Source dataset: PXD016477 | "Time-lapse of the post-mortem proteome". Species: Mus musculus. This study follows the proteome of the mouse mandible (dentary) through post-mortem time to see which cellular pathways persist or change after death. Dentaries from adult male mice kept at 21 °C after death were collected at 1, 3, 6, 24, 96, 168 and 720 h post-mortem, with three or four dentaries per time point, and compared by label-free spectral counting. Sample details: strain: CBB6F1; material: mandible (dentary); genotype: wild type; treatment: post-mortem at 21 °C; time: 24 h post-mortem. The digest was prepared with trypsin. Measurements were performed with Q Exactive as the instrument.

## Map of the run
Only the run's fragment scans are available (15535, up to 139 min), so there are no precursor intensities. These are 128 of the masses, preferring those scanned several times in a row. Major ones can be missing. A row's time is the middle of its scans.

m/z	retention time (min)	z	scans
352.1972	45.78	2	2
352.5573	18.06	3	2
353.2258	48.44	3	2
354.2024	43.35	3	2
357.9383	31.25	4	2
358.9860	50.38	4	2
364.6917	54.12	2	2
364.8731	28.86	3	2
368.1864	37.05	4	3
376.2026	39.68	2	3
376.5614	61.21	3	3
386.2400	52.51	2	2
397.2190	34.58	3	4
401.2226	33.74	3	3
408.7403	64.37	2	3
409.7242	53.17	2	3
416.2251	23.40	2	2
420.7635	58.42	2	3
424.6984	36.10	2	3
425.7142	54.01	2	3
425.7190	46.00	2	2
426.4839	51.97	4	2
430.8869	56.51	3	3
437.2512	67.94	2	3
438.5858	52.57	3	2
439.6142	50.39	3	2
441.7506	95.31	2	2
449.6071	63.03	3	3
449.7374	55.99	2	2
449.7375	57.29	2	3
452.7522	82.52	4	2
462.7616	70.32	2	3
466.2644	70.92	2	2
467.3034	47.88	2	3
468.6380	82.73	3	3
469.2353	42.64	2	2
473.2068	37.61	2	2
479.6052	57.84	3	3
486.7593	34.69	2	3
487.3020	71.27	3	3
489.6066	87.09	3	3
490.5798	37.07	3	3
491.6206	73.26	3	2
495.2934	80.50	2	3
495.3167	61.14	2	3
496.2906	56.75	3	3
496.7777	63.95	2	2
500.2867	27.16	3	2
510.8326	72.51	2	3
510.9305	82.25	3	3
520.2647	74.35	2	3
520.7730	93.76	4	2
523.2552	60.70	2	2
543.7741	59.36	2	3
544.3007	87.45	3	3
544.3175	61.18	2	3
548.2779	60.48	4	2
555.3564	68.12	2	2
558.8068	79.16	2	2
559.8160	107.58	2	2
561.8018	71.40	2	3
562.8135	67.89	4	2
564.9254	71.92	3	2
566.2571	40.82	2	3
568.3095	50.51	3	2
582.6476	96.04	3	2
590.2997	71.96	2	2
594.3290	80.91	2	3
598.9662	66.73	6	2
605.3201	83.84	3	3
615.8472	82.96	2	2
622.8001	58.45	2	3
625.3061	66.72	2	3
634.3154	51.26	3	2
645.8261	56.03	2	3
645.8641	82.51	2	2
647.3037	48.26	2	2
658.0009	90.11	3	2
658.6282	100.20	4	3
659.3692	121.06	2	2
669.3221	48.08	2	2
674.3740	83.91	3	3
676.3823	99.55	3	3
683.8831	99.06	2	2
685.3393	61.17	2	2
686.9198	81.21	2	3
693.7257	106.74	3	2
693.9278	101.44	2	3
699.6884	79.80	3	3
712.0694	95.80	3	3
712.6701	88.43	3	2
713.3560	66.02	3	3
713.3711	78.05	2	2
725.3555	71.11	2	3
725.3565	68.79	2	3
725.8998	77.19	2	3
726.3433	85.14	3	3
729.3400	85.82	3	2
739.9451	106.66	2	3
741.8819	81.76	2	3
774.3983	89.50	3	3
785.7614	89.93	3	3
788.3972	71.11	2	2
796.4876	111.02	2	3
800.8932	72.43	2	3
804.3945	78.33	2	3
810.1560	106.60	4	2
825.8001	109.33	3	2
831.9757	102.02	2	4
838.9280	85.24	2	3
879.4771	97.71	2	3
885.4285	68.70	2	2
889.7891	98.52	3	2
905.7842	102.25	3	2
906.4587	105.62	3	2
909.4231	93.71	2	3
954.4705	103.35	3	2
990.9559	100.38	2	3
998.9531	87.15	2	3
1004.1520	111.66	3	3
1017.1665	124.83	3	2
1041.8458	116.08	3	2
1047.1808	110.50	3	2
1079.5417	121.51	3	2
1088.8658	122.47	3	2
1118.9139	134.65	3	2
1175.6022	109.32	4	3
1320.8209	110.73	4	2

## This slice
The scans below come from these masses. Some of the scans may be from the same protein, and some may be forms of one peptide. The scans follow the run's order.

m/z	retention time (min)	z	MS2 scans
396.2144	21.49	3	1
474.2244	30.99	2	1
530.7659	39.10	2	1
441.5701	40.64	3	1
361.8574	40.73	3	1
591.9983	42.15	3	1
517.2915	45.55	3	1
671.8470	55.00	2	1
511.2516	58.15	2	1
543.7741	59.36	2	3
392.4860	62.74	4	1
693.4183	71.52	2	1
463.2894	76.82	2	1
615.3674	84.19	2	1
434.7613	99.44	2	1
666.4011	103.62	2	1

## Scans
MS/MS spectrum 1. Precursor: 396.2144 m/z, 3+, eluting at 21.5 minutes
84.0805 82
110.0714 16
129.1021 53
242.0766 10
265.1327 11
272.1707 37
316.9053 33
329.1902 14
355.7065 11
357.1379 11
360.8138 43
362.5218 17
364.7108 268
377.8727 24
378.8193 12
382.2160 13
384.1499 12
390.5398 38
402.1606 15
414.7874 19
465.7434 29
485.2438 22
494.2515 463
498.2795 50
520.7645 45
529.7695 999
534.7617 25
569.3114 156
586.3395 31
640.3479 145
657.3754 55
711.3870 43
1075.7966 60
Peak assignments: 272.1707: y2, 586.3395: y5, 657.3754: y6, 329.1902: y6++, 364.7108: y7++, 465.7434: y9++, 494.2515: y10++, 529.7695: y11++, 498.2795: y4-NH3, 569.3114: y5-NH3, 640.3479: y6-NH3, 711.3870: y7-NH3, 355.7065: y7-H2O++, 485.2438: y10-H2O++, 520.7645: y11-H2O++, 390.5398: p-NH3+++, 84.0805: immonium K-NH3
Candidate sequences:
1. KAGSDAAASRPR - 99%

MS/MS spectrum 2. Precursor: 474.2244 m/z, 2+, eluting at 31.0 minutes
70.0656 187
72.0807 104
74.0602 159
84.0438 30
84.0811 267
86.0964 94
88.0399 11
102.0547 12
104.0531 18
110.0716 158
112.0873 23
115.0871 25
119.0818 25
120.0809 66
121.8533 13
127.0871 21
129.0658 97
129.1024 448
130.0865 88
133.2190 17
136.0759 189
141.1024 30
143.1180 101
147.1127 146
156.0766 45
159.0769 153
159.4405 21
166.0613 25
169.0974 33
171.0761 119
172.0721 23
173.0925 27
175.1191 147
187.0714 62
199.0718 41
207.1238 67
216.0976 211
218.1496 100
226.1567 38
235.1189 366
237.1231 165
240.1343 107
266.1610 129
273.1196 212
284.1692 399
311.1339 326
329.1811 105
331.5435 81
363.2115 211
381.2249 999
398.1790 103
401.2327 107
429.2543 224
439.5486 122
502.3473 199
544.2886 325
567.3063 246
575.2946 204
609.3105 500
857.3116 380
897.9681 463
Peak assignments: 147.1127: y1, 284.1692: y2, 381.2249: y3, 544.2886: y4, 216.0976: b2, 273.1196: b3, 129.1024: y1-H2O, 130.0865: y1-NH3, 266.1610: y2-H2O, 363.2115: y3-H2O, 199.0718: b2-NH3, 74.0602: a1, 398.1790: internal YPH, 70.0656: immonium P, 84.0811: immonium K-NH3, 104.0531: immonium M, 110.0716: immonium H, 136.0759: immonium Y
Candidate sequences:
1. TNGMYPHK - 99%

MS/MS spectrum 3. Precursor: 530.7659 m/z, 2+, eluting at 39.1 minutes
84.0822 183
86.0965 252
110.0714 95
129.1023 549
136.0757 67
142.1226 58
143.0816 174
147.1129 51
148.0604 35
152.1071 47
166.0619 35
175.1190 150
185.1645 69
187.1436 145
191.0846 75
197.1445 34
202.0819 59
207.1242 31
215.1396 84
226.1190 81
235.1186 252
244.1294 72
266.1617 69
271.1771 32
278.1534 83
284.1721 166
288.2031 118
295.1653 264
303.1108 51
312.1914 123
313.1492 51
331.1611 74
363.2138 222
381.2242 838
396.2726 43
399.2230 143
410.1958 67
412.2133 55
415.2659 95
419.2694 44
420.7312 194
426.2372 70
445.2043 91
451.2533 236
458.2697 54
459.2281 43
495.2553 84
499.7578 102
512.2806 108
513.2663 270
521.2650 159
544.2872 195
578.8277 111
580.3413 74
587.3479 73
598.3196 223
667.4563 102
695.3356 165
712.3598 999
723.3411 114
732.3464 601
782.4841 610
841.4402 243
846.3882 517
Compared with scan 2, the neutral mass is about 113.08 Da heavier. Recurring here: that scan's y1, y2, y3 and y4.
Peak assignments: 147.1129: y1, 284.1721: y2, 381.2242: y3, 544.2872: y4, 732.3464: y6, 846.3882: y7, 215.1396: b2, 129.1023: y1-H2O, 266.1617: y2-H2O, 363.2138: y3-H2O, 187.1436: a2, 303.1108: internal NGM, 84.0822: immonium K-NH3, 86.0965: immonium L/I, 110.0714: immonium H, 136.0757: immonium Y
Candidate sequences:
1. LTNGMYPHK - 99%

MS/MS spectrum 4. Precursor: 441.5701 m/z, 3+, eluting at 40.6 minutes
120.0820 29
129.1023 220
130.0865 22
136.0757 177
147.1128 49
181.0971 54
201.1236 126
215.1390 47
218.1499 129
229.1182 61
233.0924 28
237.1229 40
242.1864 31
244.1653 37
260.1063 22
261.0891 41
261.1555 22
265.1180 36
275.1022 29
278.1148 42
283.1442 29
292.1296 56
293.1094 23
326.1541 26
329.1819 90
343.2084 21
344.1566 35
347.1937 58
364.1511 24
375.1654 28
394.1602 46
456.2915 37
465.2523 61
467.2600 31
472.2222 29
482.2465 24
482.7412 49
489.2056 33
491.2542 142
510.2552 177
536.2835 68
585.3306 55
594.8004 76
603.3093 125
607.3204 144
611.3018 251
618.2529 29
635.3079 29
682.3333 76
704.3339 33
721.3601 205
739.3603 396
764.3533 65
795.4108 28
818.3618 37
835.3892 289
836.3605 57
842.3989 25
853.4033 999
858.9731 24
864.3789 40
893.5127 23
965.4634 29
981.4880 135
Peak assignments: 147.1128: y1, 218.1499: y2, 347.1937: y3, 510.2552: y4, 611.3018: y5, 682.3333: y6, 739.3603: y7, 853.4033: y8, 491.2542: y9++, 229.1182: b2, 129.1023: y1-H2O, 130.0865: y1-NH3, 329.1819: y3-H2O, 835.3892: y8-H2O, 482.2465: y9-H2O++, 482.7412: y9-NH3++, 603.3093: y11-H2O++, 201.1236: a2, 237.1229: internal TY-CO, 242.1864: internal LK, 265.1180: internal TY, 344.1566: internal NGAT, 364.1511: internal YEA, 394.1602: internal TYE, 136.0757: immonium Y
Candidate sequences:
1. VELKNGATYEAK - 99%

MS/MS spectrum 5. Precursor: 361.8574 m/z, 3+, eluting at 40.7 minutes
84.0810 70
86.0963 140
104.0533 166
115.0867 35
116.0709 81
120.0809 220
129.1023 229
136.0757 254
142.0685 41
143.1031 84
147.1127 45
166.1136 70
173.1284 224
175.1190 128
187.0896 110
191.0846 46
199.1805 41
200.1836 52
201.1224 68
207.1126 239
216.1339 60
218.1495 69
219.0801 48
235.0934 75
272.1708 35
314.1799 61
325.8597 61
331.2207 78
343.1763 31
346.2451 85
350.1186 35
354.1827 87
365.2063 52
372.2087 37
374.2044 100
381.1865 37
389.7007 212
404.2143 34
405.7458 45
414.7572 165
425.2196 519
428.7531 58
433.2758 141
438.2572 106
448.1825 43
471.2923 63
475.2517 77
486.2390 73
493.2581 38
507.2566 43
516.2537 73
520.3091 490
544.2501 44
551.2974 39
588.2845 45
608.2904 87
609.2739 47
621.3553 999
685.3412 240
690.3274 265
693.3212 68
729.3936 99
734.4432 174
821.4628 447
Peak assignments: 147.1127: y1, 218.1495: y2, 346.2451: y3, 433.2758: y4, 520.3091: y5, 621.3553: y6, 734.4432: y7, 821.4628: y8, 350.1186: b3, 129.1023: y1-H2O, 201.1224: y2-NH3, 235.0934: a2, 374.2044: internal SSKA, 404.2143: internal TSSK, 84.0810: immonium K-NH3, 86.0963: immonium L/I, 104.0533: immonium M
Candidate sequences:
1. MMSLTSSKAK - 99%

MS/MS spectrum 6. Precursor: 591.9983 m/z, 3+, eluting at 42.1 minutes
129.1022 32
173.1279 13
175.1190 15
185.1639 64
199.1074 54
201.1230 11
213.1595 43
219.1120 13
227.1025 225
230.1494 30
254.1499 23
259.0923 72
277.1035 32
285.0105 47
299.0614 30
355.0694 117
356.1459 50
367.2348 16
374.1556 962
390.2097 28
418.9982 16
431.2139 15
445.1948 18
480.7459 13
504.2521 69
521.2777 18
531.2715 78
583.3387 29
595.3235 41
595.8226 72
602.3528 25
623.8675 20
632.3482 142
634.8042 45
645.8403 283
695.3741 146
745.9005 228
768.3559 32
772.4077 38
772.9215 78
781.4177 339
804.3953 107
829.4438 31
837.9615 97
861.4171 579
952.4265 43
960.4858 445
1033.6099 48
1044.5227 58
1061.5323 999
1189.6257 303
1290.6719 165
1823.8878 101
Peak assignments: 175.1190: y1, 390.2097: y4, 504.2521: y5, 632.3482: y6, 804.3953: y8, 861.4171: y9, 431.2139: y9++, 960.4858: y10, 480.7459: y10++, 1061.5323: y11, 531.2715: y11++, 1189.6257: y12, 595.3235: y12++, 1290.6719: y13, 645.8403: y13++, 695.3741: y14++, 745.9005: y15++, 781.4177: y16++, 521.2777: y16+++, 837.9615: y17++, 213.1595: b2, 772.4077: y16-H2O++, 829.4438: y17-NH3++, 367.2348: b4-H2O, 185.1639: a2, 173.1279: internal TV-CO, 201.1230: internal TV, 230.1494: internal TK
Candidate sequences:
1. VLATVTKTVGGDKNGGTR - 99%

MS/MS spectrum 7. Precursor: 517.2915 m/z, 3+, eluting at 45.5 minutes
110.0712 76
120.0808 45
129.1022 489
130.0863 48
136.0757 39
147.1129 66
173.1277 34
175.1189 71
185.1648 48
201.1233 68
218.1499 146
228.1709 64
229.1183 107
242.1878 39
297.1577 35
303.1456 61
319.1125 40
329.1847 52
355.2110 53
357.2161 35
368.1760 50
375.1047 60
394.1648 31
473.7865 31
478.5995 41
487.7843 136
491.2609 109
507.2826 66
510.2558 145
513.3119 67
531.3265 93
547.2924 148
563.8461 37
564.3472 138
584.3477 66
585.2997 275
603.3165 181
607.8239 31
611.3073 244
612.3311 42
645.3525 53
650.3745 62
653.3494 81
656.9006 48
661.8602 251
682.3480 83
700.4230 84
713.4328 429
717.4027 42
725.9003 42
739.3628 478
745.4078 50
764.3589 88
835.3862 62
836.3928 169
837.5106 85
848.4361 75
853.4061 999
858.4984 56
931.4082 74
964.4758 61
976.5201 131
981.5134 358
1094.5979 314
Compared with scan 4, the neutral mass is about 227.16 Da heavier. The peaks in common include scan 4's y1, y2, y4, y5, y6, y7, y8 and y9++.
Peak assignments: 147.1129: y1, 218.1499: y2, 510.2558: y4, 611.3073: y5, 682.3480: y6, 739.3628: y7, 853.4061: y8, 981.5134: y9, 491.2609: y9++, 1094.5979: y10, 661.8602: y12++, 725.9003: y13++, 228.1709: b2, 129.1022: y1-H2O, 130.0863: y1-NH3, 201.1233: y2-NH3, 329.1847: y3-H2O, 835.3862: y8-H2O, 836.3928: y8-NH3, 964.4758: y9-NH3, 603.3165: y11-H2O++, 653.3494: y12-NH3++, 229.1183: internal VE, 242.1878: internal LK, 357.2161: internal KVE, 394.1648: internal TYE, 136.0757: immonium Y
Candidate sequences:
1. VKVELKNGATYEAK - 99%

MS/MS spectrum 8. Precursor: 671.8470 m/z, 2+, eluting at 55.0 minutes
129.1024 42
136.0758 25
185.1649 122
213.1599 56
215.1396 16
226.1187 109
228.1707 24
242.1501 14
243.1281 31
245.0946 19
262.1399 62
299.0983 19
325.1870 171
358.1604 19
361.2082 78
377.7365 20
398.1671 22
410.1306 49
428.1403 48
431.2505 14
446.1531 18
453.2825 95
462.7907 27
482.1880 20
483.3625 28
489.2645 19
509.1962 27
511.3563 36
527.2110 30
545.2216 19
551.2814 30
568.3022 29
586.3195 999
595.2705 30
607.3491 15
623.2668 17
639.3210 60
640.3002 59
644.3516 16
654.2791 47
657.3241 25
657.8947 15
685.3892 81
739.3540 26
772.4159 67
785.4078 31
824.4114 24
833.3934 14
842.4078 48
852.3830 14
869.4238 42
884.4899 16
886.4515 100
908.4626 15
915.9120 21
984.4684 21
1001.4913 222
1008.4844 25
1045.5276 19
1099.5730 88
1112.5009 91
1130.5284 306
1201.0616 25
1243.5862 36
Peak assignments: 262.1399: y2, 361.2082: y3, 489.2645: y4, 586.3195: y5, 685.3892: y6, 772.4159: y7, 1001.4913: y9, 1130.5284: y10, 213.1599: b2, 568.3022: y5-H2O, 984.4684: y9-NH3, 640.3002: b6-H2O, 739.3540: b7-H2O, 185.1649: a2, 226.1187: internal PQ, 228.1707: internal VK, 325.1870: internal VPQ, 358.1604: internal LED, 446.1531: internal EDNS, 453.2825: internal PQVK
Candidate sequences:
1. VLEDNSVPQVKD - 99%

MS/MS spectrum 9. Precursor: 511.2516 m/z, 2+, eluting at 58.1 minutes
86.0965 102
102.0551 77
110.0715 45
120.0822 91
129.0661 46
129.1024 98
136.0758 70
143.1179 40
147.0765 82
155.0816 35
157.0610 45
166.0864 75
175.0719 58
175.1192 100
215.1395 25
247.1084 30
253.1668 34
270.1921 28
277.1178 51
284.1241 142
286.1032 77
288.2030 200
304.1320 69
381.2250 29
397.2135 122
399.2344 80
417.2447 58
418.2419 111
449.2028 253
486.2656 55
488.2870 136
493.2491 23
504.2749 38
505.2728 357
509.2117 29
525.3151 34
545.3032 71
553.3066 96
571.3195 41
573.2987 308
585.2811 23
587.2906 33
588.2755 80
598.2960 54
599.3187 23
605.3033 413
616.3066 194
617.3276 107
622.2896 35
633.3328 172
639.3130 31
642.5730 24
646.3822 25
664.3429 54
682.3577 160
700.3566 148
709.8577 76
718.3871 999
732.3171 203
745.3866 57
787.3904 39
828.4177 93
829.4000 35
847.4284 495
Peak assignments: 166.0864: y1, 449.2028: y4, 605.3033: y5, 718.3871: y6, 847.4284: y7, 175.0719: b2, 573.2987: b5, 277.1178: y2-H2O, 587.2906: y5-H2O, 588.2755: y5-NH3, 157.0610: b2-H2O, 286.1032: b3-H2O, 147.0765: a2, 545.3032: a5, 155.0816: internal PG, 270.1921: internal LR, 284.1241: internal PGE, 381.2250: internal ELR-H2O, 399.2344: internal ELR, 486.2656: internal SELR, 86.0965: immonium L/I, 102.0551: immonium E, 120.0822: immonium F
Candidate sequences:
1. SSELRPGEF - 99%

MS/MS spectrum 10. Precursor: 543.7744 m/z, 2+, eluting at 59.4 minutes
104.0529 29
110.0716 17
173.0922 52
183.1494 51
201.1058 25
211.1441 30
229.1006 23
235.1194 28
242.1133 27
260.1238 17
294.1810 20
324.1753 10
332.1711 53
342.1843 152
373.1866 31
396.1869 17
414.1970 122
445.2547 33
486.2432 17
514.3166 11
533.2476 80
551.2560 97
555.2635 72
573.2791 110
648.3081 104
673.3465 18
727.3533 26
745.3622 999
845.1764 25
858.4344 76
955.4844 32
Peak assignments: nothing assigned
Candidate sequences: no peptide assigned

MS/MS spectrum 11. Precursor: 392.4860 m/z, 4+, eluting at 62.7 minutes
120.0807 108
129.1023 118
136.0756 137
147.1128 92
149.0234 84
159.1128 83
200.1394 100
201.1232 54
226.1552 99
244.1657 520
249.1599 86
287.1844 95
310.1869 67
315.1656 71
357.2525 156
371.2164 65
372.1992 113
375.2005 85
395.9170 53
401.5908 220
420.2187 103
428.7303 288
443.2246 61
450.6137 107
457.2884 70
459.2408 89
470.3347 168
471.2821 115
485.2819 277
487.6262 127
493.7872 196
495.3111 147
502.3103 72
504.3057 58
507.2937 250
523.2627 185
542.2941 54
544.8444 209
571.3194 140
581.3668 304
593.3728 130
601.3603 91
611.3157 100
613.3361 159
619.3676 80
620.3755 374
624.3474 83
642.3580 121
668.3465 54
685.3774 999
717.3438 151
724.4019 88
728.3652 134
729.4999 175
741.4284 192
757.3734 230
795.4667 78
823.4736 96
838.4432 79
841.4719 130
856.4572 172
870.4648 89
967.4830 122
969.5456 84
Peak assignments: 147.1128: y1, 244.1657: y2, 357.2525: y3, 470.3347: y4, 200.1394: b2, 315.1656: b3, 443.2246: b4, 571.3194: b5, 642.3580: b6, 741.4284: b7, 371.2164: b7++, 856.4572: b8, 428.7303: b8++, 969.5456: b9, 129.1023: y1-H2O, 226.1552: y2-H2O, 581.3668: y5-NH3, 624.3474: b6-H2O, 724.4019: b7-NH3, 838.4432: b8-H2O, 420.2187: b8-NH3++
Candidate sequences:
1. KADQKAVDLQILPK - 99%

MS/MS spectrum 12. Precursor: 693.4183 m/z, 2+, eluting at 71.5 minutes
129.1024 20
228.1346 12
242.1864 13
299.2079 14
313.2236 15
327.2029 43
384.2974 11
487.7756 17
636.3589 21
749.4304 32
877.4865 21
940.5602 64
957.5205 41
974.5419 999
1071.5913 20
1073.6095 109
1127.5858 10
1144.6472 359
Peak assignments: 749.4304: y6, 877.4865: y7, 974.5419: y8, 487.7756: y8++, 1073.6095: y9, 1144.6472: y10, 242.1864: b2, 313.2236: b3, 957.5205: y8-NH3, 299.2079: internal KAV
Candidate sequences:
1. IKAVPQLQGYLR - 99%

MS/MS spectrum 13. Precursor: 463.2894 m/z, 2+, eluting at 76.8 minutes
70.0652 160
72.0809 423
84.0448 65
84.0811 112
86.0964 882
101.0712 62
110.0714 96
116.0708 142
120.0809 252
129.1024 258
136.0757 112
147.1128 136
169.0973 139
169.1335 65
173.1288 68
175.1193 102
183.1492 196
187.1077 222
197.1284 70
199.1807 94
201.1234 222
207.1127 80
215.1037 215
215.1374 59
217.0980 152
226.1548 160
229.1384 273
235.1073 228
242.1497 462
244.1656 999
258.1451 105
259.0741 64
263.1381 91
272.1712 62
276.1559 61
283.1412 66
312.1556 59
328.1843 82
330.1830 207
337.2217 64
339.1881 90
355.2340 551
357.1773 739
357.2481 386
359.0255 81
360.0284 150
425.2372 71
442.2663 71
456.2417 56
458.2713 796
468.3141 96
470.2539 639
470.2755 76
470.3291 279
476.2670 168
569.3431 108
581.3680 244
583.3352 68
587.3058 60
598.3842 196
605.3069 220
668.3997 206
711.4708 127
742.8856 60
Relative to scan 11, this peptide measures about 641.35 Da lighter. The peaks in common include scan 11's y1, y2, y3 and y4. Moved by the same mass: scan 11's b8 to 215.1037 (b2 here).
Peak assignments: 147.1128: y1, 244.1656: y2, 357.2481: y3, 470.3291: y4, 598.3842: y5, 711.4708: y6, 215.1037: b2, 328.1843: b3, 456.2417: b4, 129.1024: y1-H2O, 226.1548: y2-H2O, 581.3680: y5-NH3, 187.1077: a2, 355.2340: internal LQI, 357.1773: internal DLQ, 468.3141: internal LQIL, 470.2539: internal DLQI, 70.0652: immonium P, 72.0809: immonium V, 84.0448: immonium Q-NH3, 84.0811: immonium K-NH3, 86.0964: immonium L/I, 101.0712: immonium Q
Candidate sequences:
1. VDLQILPK - 99%

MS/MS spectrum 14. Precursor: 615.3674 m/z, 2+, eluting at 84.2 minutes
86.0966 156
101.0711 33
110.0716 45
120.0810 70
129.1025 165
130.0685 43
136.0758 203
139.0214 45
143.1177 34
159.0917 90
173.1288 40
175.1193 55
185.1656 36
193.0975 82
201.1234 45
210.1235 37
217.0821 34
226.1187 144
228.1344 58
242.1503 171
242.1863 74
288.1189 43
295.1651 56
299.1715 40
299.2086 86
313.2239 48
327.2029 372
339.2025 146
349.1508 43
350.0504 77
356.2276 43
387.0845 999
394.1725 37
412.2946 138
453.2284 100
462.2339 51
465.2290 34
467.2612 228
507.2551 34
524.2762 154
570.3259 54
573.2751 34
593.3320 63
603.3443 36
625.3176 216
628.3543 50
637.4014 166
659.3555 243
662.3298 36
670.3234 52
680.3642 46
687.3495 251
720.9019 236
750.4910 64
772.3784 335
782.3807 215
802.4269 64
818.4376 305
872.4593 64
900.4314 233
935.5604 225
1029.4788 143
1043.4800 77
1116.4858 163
Against scan 12, this peptide measures about 156.10 Da lighter. The peaks in common include that scan's b2 and b3. Moved by the same mass: that scan's y6 to 593.3320 (y5 here), y8 to 818.4376 (y7 here).
Peak assignments: 295.1651: y2, 593.3320: y5, 818.4376: y7, 242.1863: b2, 313.2239: b3, 412.2946: b4, 637.4014: b6, 750.4910: b7, 935.5604: b9, 462.2339: y4-H2O, 86.0966: immonium L/I, 101.0711: immonium Q, 136.0758: immonium Y
Candidate sequences:
1. IKAVPQLQGYL - 99%

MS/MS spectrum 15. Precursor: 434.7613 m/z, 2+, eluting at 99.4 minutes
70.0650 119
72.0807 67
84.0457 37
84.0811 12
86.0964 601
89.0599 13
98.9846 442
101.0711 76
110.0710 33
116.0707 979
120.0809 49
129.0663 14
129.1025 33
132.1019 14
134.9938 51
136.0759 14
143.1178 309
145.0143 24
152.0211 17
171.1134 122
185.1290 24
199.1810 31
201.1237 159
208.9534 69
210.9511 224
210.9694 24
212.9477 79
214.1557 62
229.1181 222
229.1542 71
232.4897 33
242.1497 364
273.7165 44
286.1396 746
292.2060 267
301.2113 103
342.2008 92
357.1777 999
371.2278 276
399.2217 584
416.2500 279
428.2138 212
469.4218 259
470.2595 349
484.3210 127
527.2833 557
Peak assignments: 116.0707: y1, 229.1542: y2, 171.1134: b2, 286.1396: b3, 399.2217: b4, 527.2833: b5, 143.1178: a2, 371.2278: a4, 201.1237: internal DL-CO, 214.1557: internal LQ-CO, 229.1181: internal DL, 242.1497: internal LQ, 357.1777: internal DLQ, 470.2595: internal DLQI, 70.0650: immonium P, 72.0807: immonium V, 84.0457: immonium Q-NH3, 86.0964: immonium L/I, 101.0711: immonium Q
Candidate sequences:
1. AVDLQILP - 98%

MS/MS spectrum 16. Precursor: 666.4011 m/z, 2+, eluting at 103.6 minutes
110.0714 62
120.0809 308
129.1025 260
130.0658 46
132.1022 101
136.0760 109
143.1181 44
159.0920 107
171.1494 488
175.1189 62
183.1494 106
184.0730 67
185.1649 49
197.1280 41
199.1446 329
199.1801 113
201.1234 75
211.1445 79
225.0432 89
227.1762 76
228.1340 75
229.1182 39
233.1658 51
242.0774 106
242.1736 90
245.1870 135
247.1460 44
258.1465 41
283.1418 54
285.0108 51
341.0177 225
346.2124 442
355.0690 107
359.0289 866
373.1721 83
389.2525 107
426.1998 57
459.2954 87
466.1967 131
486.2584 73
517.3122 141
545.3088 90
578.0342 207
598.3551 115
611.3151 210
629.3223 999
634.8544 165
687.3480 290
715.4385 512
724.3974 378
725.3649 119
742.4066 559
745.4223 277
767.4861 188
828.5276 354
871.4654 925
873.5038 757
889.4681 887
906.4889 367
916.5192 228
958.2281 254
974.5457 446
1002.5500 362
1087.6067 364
Peak assignments: 132.1022: y1, 245.1870: y2, 745.4223: y7, 873.5038: y8, 199.1446: b2, 346.2124: b3, 459.2954: b4, 715.4385: b6, 828.5276: b7, 1087.6067: b10, 227.1762: y2-H2O, 486.2584: y5-H2O, 171.1494: a2, 258.1465: internal SGL, 373.1721: internal LDSG, 389.2525: internal FLK, 517.3122: internal FLKQ, 120.0809: immonium F
Candidate sequences:
1. VVFLKQLDSGLL - 99%

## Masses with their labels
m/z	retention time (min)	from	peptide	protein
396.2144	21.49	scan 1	KAGSDAAASRPR	Rpl6
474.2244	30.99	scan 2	TNGMYPHK	Rpl6
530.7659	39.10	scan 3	LTNGMYPHK	Rpl6
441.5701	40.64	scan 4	VELKNGATYEAK	Htra1
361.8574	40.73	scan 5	MMSLTSSKAK	Htra1
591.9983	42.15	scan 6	VLATVTKTVGGDKNGGTR	Rpl6
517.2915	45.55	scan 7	VKVELKNGATYEAK	Htra1
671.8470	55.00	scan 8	VLEDNSVPQVKD	Pdhb
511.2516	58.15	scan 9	SSELRPGEF	Htra1
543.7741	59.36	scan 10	unassigned	-
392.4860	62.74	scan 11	KADQKAVDLQILPK	Rpl6
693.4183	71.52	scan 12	IKAVPQLQGYLR	Rpl6
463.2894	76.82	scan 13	VDLQILPK	Rpl6
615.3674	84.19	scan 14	IKAVPQLQGYL	Rpl6
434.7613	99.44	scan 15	AVDLQILP	Rpl6
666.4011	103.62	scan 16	VVFLKQLDSGLL	Rpl6

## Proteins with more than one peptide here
- Scans 1, 2, 3, 6, 11, 12, 13, 14, 15 and 16: 10 peptides of Large ribosomal subunit protein eL6 (Rpl6, P47911). These scans cover residues 18-29, 96-113, 170-181, 255-280 and 285-293 of its 296 residues.
- Scans 4, 5, 7 and 9: 4 peptides of Serine protease HTRA1 (Htra1, Q9R118). These scans cover residues 228-241, 270-278 and 387-396 of its 480 residues.